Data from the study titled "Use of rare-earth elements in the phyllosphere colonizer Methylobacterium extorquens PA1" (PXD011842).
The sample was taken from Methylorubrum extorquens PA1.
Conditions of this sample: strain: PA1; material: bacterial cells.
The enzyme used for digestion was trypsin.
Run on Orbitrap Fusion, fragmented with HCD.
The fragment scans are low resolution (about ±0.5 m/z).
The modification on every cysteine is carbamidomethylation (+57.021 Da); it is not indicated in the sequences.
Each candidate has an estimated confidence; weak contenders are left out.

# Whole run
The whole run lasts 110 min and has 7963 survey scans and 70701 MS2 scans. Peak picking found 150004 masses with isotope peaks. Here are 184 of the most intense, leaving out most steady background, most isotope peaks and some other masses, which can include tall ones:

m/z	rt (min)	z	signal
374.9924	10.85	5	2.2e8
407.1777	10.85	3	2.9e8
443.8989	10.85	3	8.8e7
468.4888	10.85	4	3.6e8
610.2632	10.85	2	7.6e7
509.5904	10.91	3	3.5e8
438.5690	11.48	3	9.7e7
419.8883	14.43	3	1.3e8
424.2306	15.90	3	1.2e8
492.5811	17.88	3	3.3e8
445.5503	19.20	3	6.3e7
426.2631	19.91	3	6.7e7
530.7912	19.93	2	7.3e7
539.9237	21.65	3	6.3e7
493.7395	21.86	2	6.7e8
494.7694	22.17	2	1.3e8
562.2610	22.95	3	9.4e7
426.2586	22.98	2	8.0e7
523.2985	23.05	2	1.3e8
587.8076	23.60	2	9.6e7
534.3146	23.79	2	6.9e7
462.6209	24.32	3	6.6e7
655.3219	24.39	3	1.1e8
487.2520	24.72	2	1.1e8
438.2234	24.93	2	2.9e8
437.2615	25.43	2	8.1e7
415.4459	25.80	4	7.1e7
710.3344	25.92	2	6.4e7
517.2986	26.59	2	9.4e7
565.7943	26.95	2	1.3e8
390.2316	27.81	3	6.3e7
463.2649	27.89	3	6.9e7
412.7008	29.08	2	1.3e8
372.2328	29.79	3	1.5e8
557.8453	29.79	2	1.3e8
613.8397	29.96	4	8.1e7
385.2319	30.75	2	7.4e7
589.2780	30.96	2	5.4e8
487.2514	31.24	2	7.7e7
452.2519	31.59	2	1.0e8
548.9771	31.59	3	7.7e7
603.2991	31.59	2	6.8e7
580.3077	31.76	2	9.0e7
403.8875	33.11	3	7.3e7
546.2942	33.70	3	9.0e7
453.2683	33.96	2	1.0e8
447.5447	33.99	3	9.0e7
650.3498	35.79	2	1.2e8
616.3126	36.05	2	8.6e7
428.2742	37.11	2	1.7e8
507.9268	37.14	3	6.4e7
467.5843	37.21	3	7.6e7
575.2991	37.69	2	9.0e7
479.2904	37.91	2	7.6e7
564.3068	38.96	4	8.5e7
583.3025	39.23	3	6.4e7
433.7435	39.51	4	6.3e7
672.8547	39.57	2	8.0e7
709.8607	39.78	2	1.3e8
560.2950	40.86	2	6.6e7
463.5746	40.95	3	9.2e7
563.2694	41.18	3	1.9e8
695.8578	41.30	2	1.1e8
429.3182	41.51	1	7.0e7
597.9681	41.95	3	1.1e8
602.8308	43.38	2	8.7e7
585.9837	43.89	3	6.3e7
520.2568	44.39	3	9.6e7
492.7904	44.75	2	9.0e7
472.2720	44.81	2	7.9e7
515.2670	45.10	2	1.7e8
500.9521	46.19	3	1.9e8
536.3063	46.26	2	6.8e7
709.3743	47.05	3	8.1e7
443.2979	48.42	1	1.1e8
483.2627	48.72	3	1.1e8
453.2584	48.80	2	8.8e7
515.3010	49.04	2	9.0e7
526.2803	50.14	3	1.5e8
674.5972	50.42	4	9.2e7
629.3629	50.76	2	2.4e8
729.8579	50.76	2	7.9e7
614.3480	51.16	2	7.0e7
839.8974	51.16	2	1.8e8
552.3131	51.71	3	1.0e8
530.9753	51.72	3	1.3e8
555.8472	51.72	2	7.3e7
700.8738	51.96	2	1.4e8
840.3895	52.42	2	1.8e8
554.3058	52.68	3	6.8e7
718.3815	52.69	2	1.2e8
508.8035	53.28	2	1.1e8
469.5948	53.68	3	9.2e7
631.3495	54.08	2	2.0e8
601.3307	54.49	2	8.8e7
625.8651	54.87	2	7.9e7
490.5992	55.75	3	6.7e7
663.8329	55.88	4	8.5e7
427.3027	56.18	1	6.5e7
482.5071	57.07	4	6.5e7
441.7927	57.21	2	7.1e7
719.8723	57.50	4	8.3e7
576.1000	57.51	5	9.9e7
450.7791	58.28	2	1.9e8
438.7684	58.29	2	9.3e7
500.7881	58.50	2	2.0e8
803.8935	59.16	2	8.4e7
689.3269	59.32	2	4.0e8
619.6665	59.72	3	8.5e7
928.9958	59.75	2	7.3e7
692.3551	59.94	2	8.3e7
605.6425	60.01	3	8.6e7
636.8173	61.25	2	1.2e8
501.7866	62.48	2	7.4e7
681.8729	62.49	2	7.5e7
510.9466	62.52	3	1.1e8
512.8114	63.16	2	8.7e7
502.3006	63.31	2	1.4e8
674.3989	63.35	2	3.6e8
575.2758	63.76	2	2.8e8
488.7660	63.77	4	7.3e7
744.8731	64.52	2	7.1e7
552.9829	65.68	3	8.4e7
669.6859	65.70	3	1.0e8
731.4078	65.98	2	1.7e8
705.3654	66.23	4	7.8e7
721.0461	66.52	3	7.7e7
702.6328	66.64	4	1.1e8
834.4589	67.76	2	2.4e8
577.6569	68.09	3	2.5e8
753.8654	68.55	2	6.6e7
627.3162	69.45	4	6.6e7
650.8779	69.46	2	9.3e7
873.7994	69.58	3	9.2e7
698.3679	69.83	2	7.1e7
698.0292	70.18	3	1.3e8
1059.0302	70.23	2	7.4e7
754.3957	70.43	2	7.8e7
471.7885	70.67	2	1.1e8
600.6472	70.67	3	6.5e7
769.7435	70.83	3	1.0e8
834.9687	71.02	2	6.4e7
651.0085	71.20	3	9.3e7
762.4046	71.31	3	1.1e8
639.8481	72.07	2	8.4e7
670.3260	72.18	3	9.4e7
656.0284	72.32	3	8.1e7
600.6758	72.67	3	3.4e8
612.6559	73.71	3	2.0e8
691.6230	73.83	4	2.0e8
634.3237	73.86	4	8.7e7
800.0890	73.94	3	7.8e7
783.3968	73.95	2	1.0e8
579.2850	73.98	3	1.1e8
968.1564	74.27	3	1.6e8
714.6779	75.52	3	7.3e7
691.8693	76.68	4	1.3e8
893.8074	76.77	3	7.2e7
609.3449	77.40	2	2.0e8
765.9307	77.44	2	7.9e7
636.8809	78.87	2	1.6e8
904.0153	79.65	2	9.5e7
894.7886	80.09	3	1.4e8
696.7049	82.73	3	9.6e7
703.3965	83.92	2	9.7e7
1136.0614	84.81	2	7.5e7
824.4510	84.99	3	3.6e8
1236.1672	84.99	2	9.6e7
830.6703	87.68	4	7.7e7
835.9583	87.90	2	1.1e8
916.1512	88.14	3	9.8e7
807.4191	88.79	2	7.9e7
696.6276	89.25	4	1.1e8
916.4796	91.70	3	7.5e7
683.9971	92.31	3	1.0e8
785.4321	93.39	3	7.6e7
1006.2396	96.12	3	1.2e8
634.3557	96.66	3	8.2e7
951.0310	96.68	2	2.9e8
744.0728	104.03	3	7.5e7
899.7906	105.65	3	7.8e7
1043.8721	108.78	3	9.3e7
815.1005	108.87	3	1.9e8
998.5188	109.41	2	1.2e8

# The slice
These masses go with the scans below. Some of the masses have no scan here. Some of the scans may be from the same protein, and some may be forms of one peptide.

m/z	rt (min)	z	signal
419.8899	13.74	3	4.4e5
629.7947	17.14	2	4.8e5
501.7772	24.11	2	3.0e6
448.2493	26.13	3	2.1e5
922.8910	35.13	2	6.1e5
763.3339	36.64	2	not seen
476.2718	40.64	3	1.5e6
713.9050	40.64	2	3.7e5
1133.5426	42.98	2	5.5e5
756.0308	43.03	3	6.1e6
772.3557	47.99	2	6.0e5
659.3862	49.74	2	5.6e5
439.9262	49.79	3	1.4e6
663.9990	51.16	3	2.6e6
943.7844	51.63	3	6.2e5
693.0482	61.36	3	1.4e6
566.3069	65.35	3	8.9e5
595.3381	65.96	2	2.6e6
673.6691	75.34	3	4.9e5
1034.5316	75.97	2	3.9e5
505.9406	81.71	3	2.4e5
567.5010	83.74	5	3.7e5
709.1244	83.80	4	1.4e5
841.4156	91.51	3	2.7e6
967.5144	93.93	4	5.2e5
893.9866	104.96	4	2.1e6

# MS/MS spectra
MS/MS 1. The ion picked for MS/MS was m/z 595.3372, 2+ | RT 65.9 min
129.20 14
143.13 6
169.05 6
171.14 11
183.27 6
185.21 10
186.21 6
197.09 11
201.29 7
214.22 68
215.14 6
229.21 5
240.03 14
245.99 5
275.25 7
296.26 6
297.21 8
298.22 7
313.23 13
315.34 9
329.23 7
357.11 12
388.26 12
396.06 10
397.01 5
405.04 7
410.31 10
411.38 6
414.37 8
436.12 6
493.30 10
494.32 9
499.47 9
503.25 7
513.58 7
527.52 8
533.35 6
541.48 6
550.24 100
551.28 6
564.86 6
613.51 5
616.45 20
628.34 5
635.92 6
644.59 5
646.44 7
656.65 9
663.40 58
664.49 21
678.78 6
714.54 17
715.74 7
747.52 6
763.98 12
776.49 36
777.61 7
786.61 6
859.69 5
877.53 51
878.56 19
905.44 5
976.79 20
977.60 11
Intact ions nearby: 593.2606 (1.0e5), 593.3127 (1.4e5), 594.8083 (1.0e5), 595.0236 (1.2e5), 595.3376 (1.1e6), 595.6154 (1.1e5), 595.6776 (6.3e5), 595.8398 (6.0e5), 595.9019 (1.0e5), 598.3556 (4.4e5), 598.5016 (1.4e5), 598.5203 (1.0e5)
Sequences that fit:
1. VNVTLLGGGFGR | 99%
Assigned peaks: 436.12 -> y4 | 493.30 -> y5 +G | 550.24 -> y6 +G | 663.40 -> y7 +L | 776.49 -> y8 +L | 877.53 -> y9 +T | 976.79 -> y10 +V | 313.23 -> b3 +VNV | 414.37 -> b4 +T | 533.35 -> y6-NH3 | 646.44 -> y7-NH3 | 197.09 -> b2-NH3 | 296.26 -> b3-NH3 | 214.22 -> b2 or y2-H2O | 551.28 -> y6 isotope | 664.49 -> y7 isotope | 777.61 -> y8 isotope | 878.56 -> y9 isotope | 977.60 -> y10 isotope

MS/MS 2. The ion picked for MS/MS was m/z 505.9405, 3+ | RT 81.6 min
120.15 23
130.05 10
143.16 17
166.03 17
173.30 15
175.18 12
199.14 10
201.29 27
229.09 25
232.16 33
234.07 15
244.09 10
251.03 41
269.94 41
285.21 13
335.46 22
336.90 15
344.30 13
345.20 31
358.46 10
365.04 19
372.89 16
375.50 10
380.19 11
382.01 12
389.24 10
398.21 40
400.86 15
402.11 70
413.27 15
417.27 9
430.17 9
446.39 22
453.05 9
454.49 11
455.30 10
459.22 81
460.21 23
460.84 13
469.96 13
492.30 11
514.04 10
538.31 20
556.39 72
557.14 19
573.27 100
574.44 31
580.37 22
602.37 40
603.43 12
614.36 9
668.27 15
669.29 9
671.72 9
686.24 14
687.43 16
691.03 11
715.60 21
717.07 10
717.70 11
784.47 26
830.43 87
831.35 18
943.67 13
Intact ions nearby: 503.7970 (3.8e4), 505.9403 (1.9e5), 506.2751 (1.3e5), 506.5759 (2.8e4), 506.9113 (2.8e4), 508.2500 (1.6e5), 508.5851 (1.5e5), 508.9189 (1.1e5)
Sequences that fit:
1. LHFGFLDLNGGLGR | 99%
Assigned peaks: 175.18 -> y1 +R | 232.16 -> y2 +G | 345.20 -> y3 +L | 173.30 -> y3++ | 402.11 -> y4 +G | 459.22 -> y5 +G | 573.27 -> y6 +N | 251.03 -> b2 +LH | 398.21 -> b3 +F | 602.37 -> b5 +GF | 358.46 -> b6++ +L | 830.43 -> b7 +D | 380.19 -> b3-H2O | 687.43 -> a6 | 120.15 -> immonium F | 460.21 -> y5 isotope | 574.44 -> y6 isotope | 603.43 -> b5 isotope | 831.35 -> b7 isotope

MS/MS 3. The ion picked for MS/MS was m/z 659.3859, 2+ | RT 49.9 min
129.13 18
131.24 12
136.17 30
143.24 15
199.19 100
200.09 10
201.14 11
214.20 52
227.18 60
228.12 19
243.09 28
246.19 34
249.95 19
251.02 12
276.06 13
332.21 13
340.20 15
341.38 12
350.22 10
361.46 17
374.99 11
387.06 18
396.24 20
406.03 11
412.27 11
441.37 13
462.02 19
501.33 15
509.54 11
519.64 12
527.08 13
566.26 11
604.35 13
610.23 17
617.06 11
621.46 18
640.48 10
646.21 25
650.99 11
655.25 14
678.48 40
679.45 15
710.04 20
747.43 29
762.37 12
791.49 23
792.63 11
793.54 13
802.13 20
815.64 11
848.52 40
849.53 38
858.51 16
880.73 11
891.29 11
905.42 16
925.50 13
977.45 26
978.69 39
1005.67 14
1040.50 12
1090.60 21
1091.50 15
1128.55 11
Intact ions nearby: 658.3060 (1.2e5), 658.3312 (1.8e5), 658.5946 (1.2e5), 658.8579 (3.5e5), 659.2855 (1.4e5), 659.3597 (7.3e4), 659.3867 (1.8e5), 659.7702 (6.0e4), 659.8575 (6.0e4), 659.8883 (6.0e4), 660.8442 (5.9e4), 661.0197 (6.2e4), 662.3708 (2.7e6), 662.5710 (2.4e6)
Compared with scan 1, the neutral mass is about 128.10 Da heavier. Shifted by that mass: scan 1's y5 to 621.46 (y6 here), y6 to 678.48 (y7 here), y7 to 791.49 (y8 here), y9 to 1005.67 (y10 here).
Sequences that fit:
1. VNVTLLGGGFGRK | 98%
Assigned peaks: 621.46 -> y6 | 678.48 -> y7 +G | 791.49 -> y8 +L | 1005.67 -> y10 +TL | 214.20 -> b2 +VN | 640.48 -> b6 | 129.13 -> y1-H2O | 604.35 -> y6-NH3 | 793.54 -> b9-H2O | 396.24 -> b4-H2O or y8++ | 792.63 -> y8 isotope

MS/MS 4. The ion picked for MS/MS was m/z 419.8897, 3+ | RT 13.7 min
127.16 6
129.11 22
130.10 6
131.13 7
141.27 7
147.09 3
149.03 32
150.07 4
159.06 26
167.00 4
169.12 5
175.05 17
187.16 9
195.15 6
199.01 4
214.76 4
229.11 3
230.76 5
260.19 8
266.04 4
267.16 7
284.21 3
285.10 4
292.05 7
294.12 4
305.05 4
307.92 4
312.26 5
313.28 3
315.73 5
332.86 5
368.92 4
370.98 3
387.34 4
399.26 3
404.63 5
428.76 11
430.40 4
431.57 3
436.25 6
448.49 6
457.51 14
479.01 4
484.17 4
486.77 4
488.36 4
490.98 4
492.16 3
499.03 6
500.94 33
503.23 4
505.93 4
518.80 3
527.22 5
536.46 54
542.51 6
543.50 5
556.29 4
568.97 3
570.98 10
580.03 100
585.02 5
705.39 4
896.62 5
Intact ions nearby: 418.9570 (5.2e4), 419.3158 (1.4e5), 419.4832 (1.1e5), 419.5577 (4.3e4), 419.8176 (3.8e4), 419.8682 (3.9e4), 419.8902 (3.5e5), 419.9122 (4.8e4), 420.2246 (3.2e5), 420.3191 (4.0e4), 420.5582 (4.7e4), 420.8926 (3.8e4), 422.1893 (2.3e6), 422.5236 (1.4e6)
Sequences that fit:
1. VSASGPEAERVR | 99%
Assigned peaks: 175.05 -> y1 +R | 428.76 -> y7++ | 457.51 -> y8++ +G | 500.94 -> y9++ +S | 536.46 -> y10++ +A | 580.03 -> y11++ +S | 187.16 -> b2 +VS | 570.98 -> y11-H2O++ | 159.06 -> a2

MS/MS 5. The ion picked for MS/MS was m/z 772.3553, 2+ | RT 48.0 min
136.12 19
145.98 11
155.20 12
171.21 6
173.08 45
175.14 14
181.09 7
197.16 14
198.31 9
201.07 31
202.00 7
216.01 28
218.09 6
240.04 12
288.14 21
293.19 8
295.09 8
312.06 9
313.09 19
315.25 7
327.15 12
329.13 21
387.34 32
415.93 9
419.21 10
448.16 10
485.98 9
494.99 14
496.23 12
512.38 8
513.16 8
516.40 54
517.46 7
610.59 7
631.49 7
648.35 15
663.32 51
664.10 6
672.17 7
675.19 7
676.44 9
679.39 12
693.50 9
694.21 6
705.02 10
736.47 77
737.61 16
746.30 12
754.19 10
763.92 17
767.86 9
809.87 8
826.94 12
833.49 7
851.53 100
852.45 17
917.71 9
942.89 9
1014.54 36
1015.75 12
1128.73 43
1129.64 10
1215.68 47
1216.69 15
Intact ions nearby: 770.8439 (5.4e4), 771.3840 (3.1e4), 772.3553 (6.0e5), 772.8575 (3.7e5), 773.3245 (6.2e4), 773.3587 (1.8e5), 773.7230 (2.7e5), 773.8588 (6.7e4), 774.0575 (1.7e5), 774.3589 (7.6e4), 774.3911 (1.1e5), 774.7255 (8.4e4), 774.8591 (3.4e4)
Sequences that fit:
1. AEQSNYDGYEVLR | 99%
Assigned peaks: 175.14 -> y1 +R | 288.14 -> y2 +L | 387.34 -> y3 +V | 516.40 -> y4 +E | 679.39 -> y5 +Y | 736.47 -> y6 +G | 851.53 -> y7 +D | 1014.54 -> y8 +Y | 1128.73 -> y9 +N | 1215.68 -> y10 +S | 201.07 -> b2 +AE | 329.13 -> b3 +Q | 833.49 -> y7-H2O | 663.32 -> y11-H2O++ | 512.38 -> b5-H2O | 675.19 -> b6-H2O | 173.08 -> a2 | 136.12 -> immonium Y | 517.46 -> y4 isotope | 737.61 -> y6 isotope | 852.45 -> y7 isotope | 1129.64 -> y9 isotope | 1216.69 -> y10 isotope

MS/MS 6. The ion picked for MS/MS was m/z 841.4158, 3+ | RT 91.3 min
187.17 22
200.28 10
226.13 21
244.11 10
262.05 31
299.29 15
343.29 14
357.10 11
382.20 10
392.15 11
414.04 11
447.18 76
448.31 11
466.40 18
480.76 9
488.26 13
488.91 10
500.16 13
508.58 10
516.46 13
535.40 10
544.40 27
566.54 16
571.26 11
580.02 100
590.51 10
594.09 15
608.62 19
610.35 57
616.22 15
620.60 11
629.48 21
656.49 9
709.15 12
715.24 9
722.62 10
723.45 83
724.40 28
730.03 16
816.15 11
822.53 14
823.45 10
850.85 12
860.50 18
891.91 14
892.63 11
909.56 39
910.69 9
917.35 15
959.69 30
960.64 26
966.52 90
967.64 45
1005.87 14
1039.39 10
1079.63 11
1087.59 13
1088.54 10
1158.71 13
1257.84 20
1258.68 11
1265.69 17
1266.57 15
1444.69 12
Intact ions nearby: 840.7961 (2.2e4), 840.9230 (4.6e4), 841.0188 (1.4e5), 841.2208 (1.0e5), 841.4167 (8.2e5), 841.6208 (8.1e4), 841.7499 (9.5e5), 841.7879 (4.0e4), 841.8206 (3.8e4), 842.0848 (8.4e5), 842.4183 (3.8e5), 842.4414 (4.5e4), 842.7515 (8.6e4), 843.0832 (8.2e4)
Sequences that fit:
1. ACERDDLVQAVGEIGSVIYGQSR | 99%
Assigned peaks: 262.05 -> y2 +SR | 447.18 -> y4 +GQ | 610.35 -> y5 +Y | 723.45 -> y6 +I | 822.53 -> y7 +V | 909.56 -> y8 +S | 966.52 -> y9 +G | 1079.63 -> y10 +I | 1265.69 -> y12 +GE | 860.50 -> b7 | 959.69 -> b8 +V | 1087.59 -> b9 +Q | 544.40 -> b9++ | 1158.71 -> b10 +A | 580.02 -> b10++ | 1257.84 -> b11 +V | 629.48 -> b11++ | 722.62 -> b13++ +GE | 850.85 -> b16++ +IGS | 244.11 -> y2-H2O | 500.16 -> b4-NH3 | 448.31 -> y4 isotope | 724.40 -> y6 isotope | 910.69 -> y8 isotope | 967.64 -> y9 isotope | 1088.54 -> b9 isotope | 1258.68 -> b11 isotope | 1266.57 -> y12 isotope

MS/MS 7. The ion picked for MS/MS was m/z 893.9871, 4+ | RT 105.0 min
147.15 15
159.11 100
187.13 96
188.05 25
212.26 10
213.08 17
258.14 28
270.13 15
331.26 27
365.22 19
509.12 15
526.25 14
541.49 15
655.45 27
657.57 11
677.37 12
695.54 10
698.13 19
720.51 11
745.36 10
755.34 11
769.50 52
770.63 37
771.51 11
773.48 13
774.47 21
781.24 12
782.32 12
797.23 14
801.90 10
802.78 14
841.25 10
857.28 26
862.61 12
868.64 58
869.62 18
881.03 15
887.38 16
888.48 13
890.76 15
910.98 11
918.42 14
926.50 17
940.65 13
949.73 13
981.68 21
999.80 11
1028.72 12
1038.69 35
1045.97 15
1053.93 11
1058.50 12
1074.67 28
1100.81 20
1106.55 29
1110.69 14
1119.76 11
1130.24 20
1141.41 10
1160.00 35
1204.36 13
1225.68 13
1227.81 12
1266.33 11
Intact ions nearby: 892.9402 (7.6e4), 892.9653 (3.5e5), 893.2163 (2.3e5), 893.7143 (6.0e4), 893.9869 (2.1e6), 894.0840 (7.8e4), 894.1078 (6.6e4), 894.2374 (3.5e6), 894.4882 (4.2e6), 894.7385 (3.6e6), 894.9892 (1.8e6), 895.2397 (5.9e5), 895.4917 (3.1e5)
Sequences that fit:
1. SVAPTIGSIFAPDPKHELPFELGMGLVNNPLALK | 99%
Assigned peaks: 147.15 -> y1 +K | 331.26 -> y3 +AL | 541.49 -> y5 +PL | 655.45 -> y6 +N | 769.50 -> y7 +N | 868.64 -> y8 +V | 981.68 -> y9 +L | 1038.69 -> y10 +G | 1110.69 -> y20++ | 187.13 -> b2 +SV | 258.14 -> b3 +A | 159.11 -> a2 | 869.62 -> y8 isotope

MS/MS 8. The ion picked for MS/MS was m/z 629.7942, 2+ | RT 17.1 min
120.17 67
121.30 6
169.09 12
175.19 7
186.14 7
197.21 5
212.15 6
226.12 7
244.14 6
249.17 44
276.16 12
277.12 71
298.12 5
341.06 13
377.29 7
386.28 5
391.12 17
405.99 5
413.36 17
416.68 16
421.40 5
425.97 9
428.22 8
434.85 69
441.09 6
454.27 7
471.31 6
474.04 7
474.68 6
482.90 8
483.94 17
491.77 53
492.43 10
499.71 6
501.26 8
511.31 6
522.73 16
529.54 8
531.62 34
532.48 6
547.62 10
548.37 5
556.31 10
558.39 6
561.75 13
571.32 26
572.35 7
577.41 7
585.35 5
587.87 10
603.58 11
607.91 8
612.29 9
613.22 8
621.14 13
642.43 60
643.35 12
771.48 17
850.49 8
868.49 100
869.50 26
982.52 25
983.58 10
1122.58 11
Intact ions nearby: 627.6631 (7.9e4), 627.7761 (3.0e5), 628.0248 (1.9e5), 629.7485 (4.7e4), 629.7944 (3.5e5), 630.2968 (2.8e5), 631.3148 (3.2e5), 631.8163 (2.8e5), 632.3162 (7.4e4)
Sequences that fit:
1. FENPEASAHTR | 99%
Assigned peaks: 175.19 -> y1 +R | 276.16 -> y2 +T | 413.36 -> y3 +H | 571.32 -> y5 +SA | 642.43 -> y6 +A | 771.48 -> y7 +E | 386.28 -> y7++ | 868.49 -> y8 +P | 434.85 -> y8++ | 982.52 -> y9 +N | 491.77 -> y9++ | 556.31 -> y10++ +E | 277.12 -> b2 +FE | 391.12 -> b3 +N | 850.49 -> y8-H2O | 425.97 -> y8-H2O++ | 471.31 -> b4-NH3 | 249.17 -> a2 | 621.14 -> precursor-H2O++ | 572.35 -> y5 isotope | 643.35 -> y6 isotope | 869.50 -> y8 isotope

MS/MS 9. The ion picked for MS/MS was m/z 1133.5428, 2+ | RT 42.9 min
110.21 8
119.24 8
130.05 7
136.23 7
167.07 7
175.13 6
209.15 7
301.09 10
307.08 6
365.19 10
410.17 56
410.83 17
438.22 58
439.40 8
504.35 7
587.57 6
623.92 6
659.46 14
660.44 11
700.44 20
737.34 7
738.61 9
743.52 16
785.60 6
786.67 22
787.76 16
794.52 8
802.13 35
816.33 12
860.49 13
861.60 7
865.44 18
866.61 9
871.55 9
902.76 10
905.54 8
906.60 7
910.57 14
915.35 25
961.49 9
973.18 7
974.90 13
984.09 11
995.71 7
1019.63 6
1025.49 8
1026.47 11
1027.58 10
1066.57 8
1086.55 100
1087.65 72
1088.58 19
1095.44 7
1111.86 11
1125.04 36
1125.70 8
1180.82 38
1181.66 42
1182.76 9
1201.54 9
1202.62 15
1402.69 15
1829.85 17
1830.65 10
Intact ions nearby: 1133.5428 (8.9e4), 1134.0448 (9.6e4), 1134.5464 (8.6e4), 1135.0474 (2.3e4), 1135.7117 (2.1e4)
Sequences that fit:
1. TQAHPTTGATVDPECPVSLER | 99%
Assigned peaks: 175.13 -> y1 +R | 504.35 -> y4 +SLE | 700.44 -> y6 +PV | 860.49 -> y7 +C | 1086.55 -> y9 +PE | 1201.54 -> y10 +D | 301.09 -> b3 +TQA | 438.22 -> b4 +H | 737.34 -> b7 +PTT | 794.52 -> b8 +G | 865.44 -> b9 +A | 410.17 -> a4 | 110.21 -> immonium H | 439.40 -> b4 isotope | 861.60 -> y7 isotope | 1087.65 -> y9 isotope

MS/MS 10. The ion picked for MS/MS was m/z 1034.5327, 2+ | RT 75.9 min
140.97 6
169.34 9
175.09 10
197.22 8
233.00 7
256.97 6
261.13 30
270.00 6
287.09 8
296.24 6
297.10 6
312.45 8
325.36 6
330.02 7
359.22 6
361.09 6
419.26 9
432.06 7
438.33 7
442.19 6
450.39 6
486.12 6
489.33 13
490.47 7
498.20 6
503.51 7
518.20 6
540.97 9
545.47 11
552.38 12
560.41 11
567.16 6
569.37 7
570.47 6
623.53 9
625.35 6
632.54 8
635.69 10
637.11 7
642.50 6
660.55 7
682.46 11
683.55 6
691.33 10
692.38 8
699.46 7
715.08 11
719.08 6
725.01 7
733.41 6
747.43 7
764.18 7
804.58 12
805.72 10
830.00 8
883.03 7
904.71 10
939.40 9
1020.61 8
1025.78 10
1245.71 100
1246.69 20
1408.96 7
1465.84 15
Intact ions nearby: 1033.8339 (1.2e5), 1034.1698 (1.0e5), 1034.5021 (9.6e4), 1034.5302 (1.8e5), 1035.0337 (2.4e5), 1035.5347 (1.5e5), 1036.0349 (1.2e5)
Sequences that fit:
1. LFIGTAGYPSQEIMAQSVR | 99%
Assigned peaks: 175.09 -> y1 +R | 361.09 -> y3 +SV | 489.33 -> y4 +Q | 560.41 -> y5 +A | 691.33 -> y6 +M | 804.58 -> y7 +I | 1245.71 -> y11 | 623.53 -> y11++ | 1465.84 -> y13 +GY | 733.41 -> y13++ | 904.71 -> y17++ | 261.13 -> b2 +LF | 660.55 -> b7 | 642.50 -> b7-H2O | 632.54 -> a7 | 1025.78 -> precursor-H2O++

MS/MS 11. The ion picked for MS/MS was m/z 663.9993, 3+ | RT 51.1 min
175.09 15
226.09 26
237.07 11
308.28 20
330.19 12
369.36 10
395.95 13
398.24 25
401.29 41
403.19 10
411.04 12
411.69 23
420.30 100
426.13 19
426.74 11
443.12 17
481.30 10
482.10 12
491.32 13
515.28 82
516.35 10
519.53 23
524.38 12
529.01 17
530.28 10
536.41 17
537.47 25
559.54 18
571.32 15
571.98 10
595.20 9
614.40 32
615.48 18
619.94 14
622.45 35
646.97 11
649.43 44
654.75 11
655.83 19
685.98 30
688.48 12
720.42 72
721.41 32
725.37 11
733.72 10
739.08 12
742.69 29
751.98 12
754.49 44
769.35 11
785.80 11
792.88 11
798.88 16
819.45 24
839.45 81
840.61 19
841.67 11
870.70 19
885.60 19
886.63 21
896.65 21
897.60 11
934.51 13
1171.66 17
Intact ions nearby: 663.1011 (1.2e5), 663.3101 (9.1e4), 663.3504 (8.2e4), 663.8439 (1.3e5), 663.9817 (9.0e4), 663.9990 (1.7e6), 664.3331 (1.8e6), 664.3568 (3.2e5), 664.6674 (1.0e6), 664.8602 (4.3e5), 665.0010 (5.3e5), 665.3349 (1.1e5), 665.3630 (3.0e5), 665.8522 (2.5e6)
Sequences that fit:
1. VHAIDIAVDCGPQVNPER | 99%
Assigned peaks: 175.09 -> y1 +R | 401.29 -> y3 +PE | 515.28 -> y4 +N | 614.40 -> y5 +V | 839.45 -> y7 +PQ | 420.30 -> y7++ | 896.65 -> y8 +G | 529.01 -> y9++ +C | 1171.66 -> y10 +D | 308.28 -> b3 +VHA | 536.41 -> b5 +ID | 649.43 -> b6 +I | 720.42 -> b7 +A | 819.45 -> b8 +V | 934.51 -> b9 +D | 725.37 -> y6-NH3 | 516.35 -> y4 isotope | 721.41 -> b7 isotope | 840.61 -> y7 isotope | 897.60 -> y8 isotope

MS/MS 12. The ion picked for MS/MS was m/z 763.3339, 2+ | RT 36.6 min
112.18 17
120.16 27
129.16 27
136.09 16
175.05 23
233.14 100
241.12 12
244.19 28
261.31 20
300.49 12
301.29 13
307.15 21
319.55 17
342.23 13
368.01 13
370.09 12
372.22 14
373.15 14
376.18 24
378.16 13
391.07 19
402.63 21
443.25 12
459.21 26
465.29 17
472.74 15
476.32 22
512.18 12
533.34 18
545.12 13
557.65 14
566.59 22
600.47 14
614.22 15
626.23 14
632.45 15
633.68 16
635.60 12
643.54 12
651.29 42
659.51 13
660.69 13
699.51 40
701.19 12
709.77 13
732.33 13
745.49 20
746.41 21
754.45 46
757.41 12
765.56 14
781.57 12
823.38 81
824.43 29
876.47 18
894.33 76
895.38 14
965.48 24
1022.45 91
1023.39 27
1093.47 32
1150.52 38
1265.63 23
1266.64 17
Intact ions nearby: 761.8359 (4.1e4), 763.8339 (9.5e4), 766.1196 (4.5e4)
Sequences that fit:
1. LFDGAGAAGDGESACK | 99%
Assigned peaks: 307.15 -> y2 +CK | 378.16 -> y3 +A | 465.29 -> y4 +S | 651.29 -> y6 +GE | 823.38 -> y8 +GD | 894.33 -> y9 +A | 965.48 -> y10 +A | 1022.45 -> y11 +G | 1093.47 -> y12 +A | 1150.52 -> y13 +G | 1265.63 -> y14 +D | 261.31 -> b2 +LF | 376.18 -> b3 +D | 632.45 -> b7 | 129.16 -> y1-H2O | 233.14 -> a2 | 476.32 -> a5 | 533.34 -> a6 | 754.45 -> precursor-H2O++ | 120.16 -> immonium F | 824.43 -> y8 isotope | 895.38 -> y9 isotope | 1023.39 -> y11 isotope | 1266.64 -> y14 isotope

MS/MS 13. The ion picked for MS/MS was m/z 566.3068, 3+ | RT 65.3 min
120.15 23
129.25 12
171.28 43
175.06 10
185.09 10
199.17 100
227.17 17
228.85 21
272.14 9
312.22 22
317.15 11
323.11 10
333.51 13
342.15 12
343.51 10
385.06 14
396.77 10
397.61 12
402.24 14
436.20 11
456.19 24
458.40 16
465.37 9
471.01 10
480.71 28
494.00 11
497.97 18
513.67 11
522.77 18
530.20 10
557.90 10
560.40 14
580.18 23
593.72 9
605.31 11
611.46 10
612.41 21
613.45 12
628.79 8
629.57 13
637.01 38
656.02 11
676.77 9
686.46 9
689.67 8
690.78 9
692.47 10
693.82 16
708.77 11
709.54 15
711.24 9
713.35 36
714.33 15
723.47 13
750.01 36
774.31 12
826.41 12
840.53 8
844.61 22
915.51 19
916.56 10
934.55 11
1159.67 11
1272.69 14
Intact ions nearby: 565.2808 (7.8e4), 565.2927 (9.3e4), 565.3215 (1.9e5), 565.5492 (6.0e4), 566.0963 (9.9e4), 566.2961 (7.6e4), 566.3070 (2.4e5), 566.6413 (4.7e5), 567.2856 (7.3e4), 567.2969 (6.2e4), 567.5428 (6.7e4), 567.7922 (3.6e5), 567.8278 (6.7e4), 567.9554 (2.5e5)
Sequences that fit:
1. VVLILDEAMTGVHGSR | 99%
Assigned peaks: 175.06 -> y1 +R | 456.19 -> y4 +HGS | 228.85 -> y4++ | 612.41 -> y6 +GV | 713.35 -> y7 +T | 844.61 -> y8 +M | 915.51 -> y9 +A | 458.40 -> y9++ | 522.77 -> y10++ +E | 1159.67 -> y11 +D | 580.18 -> y11++ | 1272.69 -> y12 +L | 637.01 -> y12++ | 693.82 -> y13++ +I | 750.01 -> y14++ +L | 199.17 -> b2 +VV | 312.22 -> b3 +L | 709.54 -> b14-H2O++ | 171.28 -> a2 | 560.40 -> precursor-H2O+++ | 714.33 -> y7 isotope | 916.56 -> y9 isotope

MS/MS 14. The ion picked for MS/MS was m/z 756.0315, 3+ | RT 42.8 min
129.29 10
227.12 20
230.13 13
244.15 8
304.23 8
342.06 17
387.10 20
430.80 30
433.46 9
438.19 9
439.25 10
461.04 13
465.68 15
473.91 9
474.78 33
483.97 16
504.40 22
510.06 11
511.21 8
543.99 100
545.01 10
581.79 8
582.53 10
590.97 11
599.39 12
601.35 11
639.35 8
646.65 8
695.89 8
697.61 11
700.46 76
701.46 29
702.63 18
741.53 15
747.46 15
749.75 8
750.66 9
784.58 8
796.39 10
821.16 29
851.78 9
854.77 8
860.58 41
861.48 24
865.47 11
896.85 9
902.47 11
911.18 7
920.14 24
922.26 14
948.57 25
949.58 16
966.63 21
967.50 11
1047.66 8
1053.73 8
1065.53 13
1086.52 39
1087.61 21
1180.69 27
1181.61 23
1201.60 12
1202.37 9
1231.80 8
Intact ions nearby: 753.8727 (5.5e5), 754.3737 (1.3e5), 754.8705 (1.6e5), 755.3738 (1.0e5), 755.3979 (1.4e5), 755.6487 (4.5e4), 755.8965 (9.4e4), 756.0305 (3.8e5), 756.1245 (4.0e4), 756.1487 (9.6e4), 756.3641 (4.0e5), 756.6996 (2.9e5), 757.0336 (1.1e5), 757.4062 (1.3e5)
The same neutral mass as scan 9, in a different charge state and at about the same time. Recurring here: scan 9's b4, b9, y4, y6, y7, y9 and y10.
Sequences that fit:
1. TQAHPTTGATVDPECPVSLER | 99%
Assigned peaks: 304.23 -> y2 +ER | 504.40 -> y4 +SL | 700.46 -> y6 +PV | 860.58 -> y7 +C | 430.80 -> y7++ | 1086.52 -> y9 +PE | 543.99 -> y9++ | 1201.60 -> y10 +D | 601.35 -> y10++ | 230.13 -> b2 +TQ | 438.19 -> b4 +AH | 865.47 -> b9 | 433.46 -> b9++ | 966.63 -> b10 +T | 483.97 -> b10++ | 1065.53 -> b11 +V | 1180.69 -> b12 +D | 590.97 -> b12++ | 639.35 -> b13++ +P | 948.57 -> b10-H2O | 474.78 -> b10-H2O++ | 1047.66 -> b11-H2O | 581.79 -> b12-H2O++ | 861.48 -> y7 isotope | 949.58 -> b10-H2O isotope | 967.50 -> b10 isotope | 1087.61 -> y9 isotope | 1181.61 -> b12 isotope

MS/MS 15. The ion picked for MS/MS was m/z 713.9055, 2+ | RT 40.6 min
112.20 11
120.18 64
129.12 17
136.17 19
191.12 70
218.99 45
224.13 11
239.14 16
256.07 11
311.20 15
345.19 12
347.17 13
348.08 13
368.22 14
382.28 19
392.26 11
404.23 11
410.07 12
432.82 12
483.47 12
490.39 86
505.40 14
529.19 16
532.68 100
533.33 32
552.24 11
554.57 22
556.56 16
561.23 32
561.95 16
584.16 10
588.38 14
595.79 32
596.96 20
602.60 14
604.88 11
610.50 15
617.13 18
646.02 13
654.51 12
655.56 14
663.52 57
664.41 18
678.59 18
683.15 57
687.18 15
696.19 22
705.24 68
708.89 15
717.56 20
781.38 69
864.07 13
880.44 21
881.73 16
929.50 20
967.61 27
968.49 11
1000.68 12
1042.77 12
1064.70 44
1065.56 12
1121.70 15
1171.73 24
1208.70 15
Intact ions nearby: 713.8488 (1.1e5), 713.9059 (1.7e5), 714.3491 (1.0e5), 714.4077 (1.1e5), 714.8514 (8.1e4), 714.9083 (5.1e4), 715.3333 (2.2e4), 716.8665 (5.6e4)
Sequences that fit:
1. VRELPLRDQLST | 99%
Assigned peaks: 120.18 -> y1 +T | 929.50 -> y8 | 1042.77 -> y9 +L | 1171.73 -> y10 +E | 256.07 -> b2 +VR | 490.39 -> b8++ | 554.57 -> b9++ +Q | 239.14 -> b2-NH3 | 368.22 -> b3-NH3 | 705.24 -> precursor-H2O++

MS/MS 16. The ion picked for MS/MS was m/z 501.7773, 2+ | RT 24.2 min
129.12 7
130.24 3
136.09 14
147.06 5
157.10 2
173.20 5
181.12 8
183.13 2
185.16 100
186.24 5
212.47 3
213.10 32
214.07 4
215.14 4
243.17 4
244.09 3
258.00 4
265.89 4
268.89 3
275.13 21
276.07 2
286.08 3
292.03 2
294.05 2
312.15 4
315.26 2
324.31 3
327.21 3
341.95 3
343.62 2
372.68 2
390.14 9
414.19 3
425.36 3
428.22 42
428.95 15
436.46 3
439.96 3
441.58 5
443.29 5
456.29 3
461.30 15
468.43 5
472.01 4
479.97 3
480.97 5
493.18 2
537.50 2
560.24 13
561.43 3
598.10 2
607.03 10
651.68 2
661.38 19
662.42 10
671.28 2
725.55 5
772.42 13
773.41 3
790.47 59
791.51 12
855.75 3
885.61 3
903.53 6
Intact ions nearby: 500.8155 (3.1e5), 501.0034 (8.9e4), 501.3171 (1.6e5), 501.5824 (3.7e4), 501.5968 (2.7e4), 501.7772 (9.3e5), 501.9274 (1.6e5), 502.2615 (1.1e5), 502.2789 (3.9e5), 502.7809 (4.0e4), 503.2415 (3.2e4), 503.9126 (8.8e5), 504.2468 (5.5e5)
Sequences that fit:
1. VIETVADGAK | 99%
Assigned peaks: 147.06 -> y1 +K | 275.13 -> y3 +GA | 390.14 -> y4 +D | 461.30 -> y5 +A | 560.24 -> y6 +V | 661.38 -> y7 +T | 790.47 -> y8 +E | 903.53 -> y9 +I | 213.10 -> b2 +VI | 129.12 -> y1-H2O | 772.42 -> y8-H2O | 324.31 -> b3-H2O | 425.36 -> b4-H2O | 185.16 -> a2 | 561.43 -> y6 isotope | 662.42 -> y7 isotope | 791.51 -> y8 isotope

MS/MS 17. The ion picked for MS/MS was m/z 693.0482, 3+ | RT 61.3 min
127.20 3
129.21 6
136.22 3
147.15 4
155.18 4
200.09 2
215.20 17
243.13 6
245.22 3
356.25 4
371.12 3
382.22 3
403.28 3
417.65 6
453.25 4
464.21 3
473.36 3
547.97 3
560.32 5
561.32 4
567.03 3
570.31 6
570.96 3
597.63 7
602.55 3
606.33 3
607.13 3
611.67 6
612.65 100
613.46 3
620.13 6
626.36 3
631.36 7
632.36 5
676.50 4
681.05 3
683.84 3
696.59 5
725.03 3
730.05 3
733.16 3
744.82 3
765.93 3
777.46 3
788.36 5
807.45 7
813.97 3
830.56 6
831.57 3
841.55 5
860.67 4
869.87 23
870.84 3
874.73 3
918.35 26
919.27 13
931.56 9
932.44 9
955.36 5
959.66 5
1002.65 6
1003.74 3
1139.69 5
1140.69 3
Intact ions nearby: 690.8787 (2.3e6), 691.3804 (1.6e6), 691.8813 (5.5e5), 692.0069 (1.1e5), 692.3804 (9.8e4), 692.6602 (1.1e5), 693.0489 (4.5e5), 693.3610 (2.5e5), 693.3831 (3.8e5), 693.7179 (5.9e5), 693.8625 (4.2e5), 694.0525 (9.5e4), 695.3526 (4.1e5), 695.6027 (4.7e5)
Sequences that fit:
1. LEPGESILVHAGGSGIGTAAIK | 99%
Assigned peaks: 147.15 -> y1 +K | 560.32 -> y6 | 931.56 -> y11 | 1002.65 -> y12 +A | 1139.69 -> y13 +H | 570.31 -> y13++ | 676.50 -> y15++ +LV | 733.16 -> y16++ +I | 869.87 -> y19++ +GES | 918.35 -> y20++ +P | 612.65 -> y20+++ | 602.55 -> b12++ | 215.20 -> a2 | 1003.74 -> y12 isotope | 1140.69 -> y13 isotope

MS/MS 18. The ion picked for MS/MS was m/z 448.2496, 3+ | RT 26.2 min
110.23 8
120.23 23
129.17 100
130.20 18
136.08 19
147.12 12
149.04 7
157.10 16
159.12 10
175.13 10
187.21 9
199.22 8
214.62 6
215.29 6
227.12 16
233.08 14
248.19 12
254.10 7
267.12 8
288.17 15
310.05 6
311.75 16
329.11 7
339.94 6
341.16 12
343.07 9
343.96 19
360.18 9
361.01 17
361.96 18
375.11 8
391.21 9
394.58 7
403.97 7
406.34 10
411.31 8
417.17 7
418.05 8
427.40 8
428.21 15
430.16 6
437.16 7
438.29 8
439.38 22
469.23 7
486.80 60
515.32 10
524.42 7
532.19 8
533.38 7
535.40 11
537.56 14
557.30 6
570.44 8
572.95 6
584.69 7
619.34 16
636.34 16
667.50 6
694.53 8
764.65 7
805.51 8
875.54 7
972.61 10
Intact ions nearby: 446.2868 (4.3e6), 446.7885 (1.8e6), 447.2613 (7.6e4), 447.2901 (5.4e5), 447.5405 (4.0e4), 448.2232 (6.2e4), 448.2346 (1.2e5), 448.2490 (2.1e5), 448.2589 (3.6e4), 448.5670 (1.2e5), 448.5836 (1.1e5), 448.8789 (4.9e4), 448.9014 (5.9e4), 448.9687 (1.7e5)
Sequences that fit:
1. GVLTPSQKDEIR | 99%
Assigned peaks: 175.13 -> y1 +R | 288.17 -> y2 +I | 417.17 -> y3 +E | 532.19 -> y4 +D | 394.58 -> y6++ +QK | 875.54 -> y7 +S | 438.29 -> y7++ | 972.61 -> y8 +P | 486.80 -> y8++ | 537.56 -> y9++ +T | 157.10 -> b2 +GV | 406.34 -> b8++ | 515.32 -> y4-NH3 | 129.17 -> a2

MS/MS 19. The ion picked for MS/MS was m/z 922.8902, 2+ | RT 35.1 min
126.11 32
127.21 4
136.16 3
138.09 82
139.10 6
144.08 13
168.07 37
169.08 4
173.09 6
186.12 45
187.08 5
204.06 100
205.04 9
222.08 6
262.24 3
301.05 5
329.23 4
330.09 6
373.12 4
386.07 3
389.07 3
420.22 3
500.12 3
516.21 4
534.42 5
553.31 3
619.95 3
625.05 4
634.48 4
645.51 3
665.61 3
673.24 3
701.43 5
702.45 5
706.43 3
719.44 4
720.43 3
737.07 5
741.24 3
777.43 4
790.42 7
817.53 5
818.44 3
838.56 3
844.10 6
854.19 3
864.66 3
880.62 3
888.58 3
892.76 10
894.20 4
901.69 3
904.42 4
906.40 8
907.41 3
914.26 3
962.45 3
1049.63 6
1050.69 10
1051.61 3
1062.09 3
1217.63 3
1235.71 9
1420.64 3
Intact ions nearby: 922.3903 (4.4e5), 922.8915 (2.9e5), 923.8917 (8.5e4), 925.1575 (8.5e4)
Sequences that fit: unidentified

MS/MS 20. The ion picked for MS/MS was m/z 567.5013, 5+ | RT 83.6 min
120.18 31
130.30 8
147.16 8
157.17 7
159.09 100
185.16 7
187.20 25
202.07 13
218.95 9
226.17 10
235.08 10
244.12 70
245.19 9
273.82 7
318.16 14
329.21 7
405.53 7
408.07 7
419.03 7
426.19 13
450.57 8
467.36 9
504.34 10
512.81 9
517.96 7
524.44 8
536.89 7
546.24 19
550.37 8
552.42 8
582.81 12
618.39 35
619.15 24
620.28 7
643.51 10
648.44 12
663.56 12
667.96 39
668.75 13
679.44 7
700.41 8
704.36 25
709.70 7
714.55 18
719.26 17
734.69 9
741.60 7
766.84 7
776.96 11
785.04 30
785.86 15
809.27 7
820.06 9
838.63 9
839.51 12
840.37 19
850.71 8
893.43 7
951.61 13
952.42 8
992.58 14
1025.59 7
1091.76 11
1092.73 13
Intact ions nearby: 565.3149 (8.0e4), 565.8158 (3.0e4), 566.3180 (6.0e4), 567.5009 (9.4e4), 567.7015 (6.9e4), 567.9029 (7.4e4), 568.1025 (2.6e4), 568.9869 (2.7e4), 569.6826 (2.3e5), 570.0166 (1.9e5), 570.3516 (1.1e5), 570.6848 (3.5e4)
Sequences that fit:
1. SVSNIPHAFAIQSFVAELAHAAGRDPK | 99%
Assigned peaks: 147.16 -> y1 +K | 244.12 -> y2 +P | 643.51 -> y6 | 714.55 -> y7 +A | 618.39 -> y12++ | 667.96 -> y13++ +V | 785.04 -> y15++ +SF | 187.20 -> b2 +SV | 512.81 -> b10++ | 130.30 -> y1-NH3 | 226.17 -> y2-H2O | 159.09 -> a2 | 120.18 -> immonium F

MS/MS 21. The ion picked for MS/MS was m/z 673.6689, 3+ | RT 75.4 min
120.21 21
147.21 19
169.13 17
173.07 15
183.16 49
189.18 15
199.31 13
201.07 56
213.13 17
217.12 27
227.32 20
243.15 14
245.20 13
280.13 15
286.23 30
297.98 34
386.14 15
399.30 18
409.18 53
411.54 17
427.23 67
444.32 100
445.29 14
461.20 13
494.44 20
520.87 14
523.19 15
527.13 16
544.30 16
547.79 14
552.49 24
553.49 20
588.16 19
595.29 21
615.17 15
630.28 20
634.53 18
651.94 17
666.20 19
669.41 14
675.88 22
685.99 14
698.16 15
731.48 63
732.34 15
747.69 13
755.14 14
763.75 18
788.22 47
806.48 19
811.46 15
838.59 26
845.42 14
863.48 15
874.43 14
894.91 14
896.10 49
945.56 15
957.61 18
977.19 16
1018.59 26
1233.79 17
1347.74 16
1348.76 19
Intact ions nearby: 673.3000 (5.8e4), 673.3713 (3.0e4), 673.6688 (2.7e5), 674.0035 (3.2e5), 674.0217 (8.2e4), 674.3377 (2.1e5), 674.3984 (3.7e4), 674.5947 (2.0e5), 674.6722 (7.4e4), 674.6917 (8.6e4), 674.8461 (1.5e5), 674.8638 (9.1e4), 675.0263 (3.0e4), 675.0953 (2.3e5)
Sequences that fit:
1. EVDTLLDEFAQKADPAEK | 99%
Assigned peaks: 147.21 -> y1 +K | 444.32 -> y4 +PAE | 630.28 -> y6 +AD | 957.61 -> y9 +AQK | 1233.79 -> y11 +EF | 1348.76 -> y12 +D | 788.22 -> y14++ +LL | 838.59 -> y15++ +T | 896.10 -> y16++ +D | 945.56 -> y17++ +V | 863.48 -> b16-H2O++ | 201.07 -> a2 | 427.23 -> b4-H2O or y4-NH3 | 120.21 -> immonium F

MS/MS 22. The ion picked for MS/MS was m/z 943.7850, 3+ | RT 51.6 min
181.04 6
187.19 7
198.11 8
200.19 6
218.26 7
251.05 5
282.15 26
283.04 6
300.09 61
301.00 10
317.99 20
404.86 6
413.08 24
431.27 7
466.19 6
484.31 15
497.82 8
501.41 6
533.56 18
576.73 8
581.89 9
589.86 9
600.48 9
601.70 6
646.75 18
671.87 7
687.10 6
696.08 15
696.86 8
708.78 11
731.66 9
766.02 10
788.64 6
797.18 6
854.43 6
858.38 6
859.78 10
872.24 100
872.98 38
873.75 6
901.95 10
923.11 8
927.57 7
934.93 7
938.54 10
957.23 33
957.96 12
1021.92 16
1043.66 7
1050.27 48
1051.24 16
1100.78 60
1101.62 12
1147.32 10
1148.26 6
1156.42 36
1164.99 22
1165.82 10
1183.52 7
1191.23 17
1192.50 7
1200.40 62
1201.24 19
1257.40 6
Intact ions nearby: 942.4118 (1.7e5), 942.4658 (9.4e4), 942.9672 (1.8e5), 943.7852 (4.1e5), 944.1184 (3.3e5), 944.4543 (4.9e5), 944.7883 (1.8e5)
Sequences that fit:
1. DTTIAQTGEGIPDDSGRPVQVDETEAK | 99%
Assigned peaks: 218.26 -> y2 +AK | 708.78 -> y13++ | 766.02 -> y14++ +D | 872.24 -> y16++ +PD | 581.89 -> y16+++ | 957.23 -> y18++ +GI | 1021.92 -> y19++ +E | 1050.27 -> y20++ +G | 1100.78 -> y21++ +T | 1164.99 -> y22++ +Q | 1200.40 -> y23++ +A | 317.99 -> b3 +DTT | 300.09 -> b3-H2O | 413.08 -> b4-H2O | 484.31 -> b5-H2O

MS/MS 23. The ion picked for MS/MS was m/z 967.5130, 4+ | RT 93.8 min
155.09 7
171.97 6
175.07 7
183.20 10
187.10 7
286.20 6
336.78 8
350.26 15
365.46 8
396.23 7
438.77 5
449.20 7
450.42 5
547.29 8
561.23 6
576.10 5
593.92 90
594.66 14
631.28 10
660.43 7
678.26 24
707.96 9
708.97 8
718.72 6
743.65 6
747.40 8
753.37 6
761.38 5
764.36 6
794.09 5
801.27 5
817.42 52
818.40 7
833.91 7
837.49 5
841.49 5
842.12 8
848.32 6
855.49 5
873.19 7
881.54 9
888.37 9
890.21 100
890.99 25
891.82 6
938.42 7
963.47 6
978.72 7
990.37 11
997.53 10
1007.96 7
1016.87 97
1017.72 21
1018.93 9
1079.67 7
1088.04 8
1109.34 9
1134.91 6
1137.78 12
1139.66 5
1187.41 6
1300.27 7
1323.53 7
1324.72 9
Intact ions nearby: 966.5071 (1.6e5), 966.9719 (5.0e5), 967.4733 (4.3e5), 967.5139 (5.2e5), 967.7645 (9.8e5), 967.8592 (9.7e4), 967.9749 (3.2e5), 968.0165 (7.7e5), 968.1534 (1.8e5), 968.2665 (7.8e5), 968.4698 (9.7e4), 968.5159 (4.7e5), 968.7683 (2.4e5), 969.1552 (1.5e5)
Sequences that fit:
1. VHLVPSNNYDSPLGGVGEPGVPPVAPAIANAVFAATGRR | 90%
Assigned peaks: 175.07 -> y1 +R | 631.28 -> y6 | 707.96 -> y14++ | 743.65 -> y15++ +A | 841.49 -> y17++ +PV | 890.21 -> y18++ +P | 1016.87 -> y21++ +PGV | 678.26 -> y21+++ | 881.54 -> y28+++ | 350.26 -> b3 +VHL | 449.20 -> b4 +V | 747.40 -> b7 +PSN | 1139.66 -> b10 +NYD | 1323.53 -> b12 +SP | 761.38 -> y7-NH3

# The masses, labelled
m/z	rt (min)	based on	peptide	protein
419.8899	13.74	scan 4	VSASGPEAERVR	Beta-ribofuranosylaminobenzene 5'-phosphate synthase family (A0A2N9ATW8)
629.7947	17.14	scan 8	FENPEASAHTR	Xanthine dehydrogenase family protein molybdopterin-binding subunit (A0AAX3WDQ1)
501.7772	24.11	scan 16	VIETVADGAK	Xanthine dehydrogenase family protein molybdopterin-binding subunit (A0AAX3WDQ1)
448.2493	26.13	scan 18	GVLTPSQKDEIR	AI-2E family transporter (A0A2N9AJJ9)
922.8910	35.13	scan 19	not assigned	-
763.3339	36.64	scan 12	LFDGAGAAGDGESACK	AI-2E family transporter (A0A2N9AJJ9)
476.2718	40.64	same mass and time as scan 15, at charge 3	VRELPLRDQLST	Xanthine dehydrogenase family protein molybdopterin-binding subunit (A0AAX3WDQ1)
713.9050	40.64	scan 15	VRELPLRDQLST	Xanthine dehydrogenase family protein molybdopterin-binding subunit (A0AAX3WDQ1)
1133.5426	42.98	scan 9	TQAHPTTGATVDPECPVSLER	Uncharacterized protein (A0AAX3WF11)
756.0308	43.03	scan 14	TQAHPTTGATVDPECPVSLER	Uncharacterized protein (A0AAX3WF11)
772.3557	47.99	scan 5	AEQSNYDGYEVLR	Xanthine dehydrogenase family protein molybdopterin-binding subunit (A0AAX3WDQ1)
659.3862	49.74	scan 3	VNVTLLGGGFGRK	Xanthine dehydrogenase family protein molybdopterin-binding subunit (A0AAX3WDQ1)
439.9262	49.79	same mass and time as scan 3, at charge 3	VNVTLLGGGFGRK	Xanthine dehydrogenase family protein molybdopterin-binding subunit (A0AAX3WDQ1)
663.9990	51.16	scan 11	VHAIDIAVDCGPQVNPER	Xanthine dehydrogenase family protein molybdopterin-binding subunit (A0AAX3WDQ1)
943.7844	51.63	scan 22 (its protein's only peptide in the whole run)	DTTIAQTGEGIPDDSGRPVQVDETEAK	Uncharacterized protein (A0A1S1P2I6) (rests on one peptide)
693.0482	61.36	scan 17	LEPGESILVHAGGSGIGTAAIK	Zinc-binding dehydrogenase (A0AAX3WEH0)
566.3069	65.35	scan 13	VVLILDEAMTGVHGSR	Beta-ribofuranosylaminobenzene 5'-phosphate synthase family (A0A2N9ATW8)
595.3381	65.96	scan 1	VNVTLLGGGFGR	Xanthine dehydrogenase family protein molybdopterin-binding subunit (A0AAX3WDQ1)
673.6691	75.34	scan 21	EVDTLLDEFAQKADPAEK	Uncharacterized protein (A0A1S1P7Y0)
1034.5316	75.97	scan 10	LFIGTAGYPSQEIMAQSVR	thiG
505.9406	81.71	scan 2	LHFGFLDLNGGLGR	Beta-ribofuranosylaminobenzene 5'-phosphate synthase family (A0A2N9ATW8)
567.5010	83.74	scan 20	SVSNIPHAFAIQSFVAELAHAAGRDPK	Xanthine dehydrogenase family protein molybdopterin-binding subunit (A0AAX3WDQ1)
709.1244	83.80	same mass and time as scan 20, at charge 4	SVSNIPHAFAIQSFVAELAHAAGRDPK	Xanthine dehydrogenase family protein molybdopterin-binding subunit (A0AAX3WDQ1)
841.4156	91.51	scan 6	ACERDDLVQAVGEIGSVIYGQSR	Uncharacterized protein (A0AAX3WF11)
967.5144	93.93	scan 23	VHLVPSNNYDSPLGGVGEPGVPPVAPAIANAVFAATGRR	Xanthine dehydrogenase family protein molybdopterin-binding subunit (A0AAX3WDQ1)
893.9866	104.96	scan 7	SVAPTIGSIFAPDPKHELPFELGMGLVNNPLALK	Xanthine dehydrogenase family protein molybdopterin-binding subunit (A0AAX3WDQ1)

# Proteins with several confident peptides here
- Scans 1, 3, 5, 7, 8, 11, 15, 16, 20 and 23: 10 peptides of Xanthine dehydrogenase family protein molybdopterin-binding subunit (KEC54_26000, A0AAX3WDQ1, Methylorubrum extorquens). These scans cover residues 425-437, 498-531, 535-545, 551-577, 618-627, 666-683, 711-723 and 733-783 of its 783 residues.
- Scans 2, 4 and 13: 3 peptides of Beta-ribofuranosylaminobenzene 5'-phosphate synthase family (TK0001_4146, A0A2N9ATW8, Methylorubrum extorquens). These scans cover residues 143-156, 180-191 and 297-312 of its 443 residues.
- Scans 6, 9 and 14: 2 peptides of Uncharacterized protein (KEC54_22440, A0AAX3WF11, Methylorubrum extorquens). These scans cover residues 2-22 and 69-91 of its 134 residues.
- Scans 12 and 18: 2 peptides of AI-2E family transporter (TK0001_0748, A0A2N9AJJ9, Methylorubrum extorquens). These scans cover residues 455-466 and 493-508 of its 679 residues.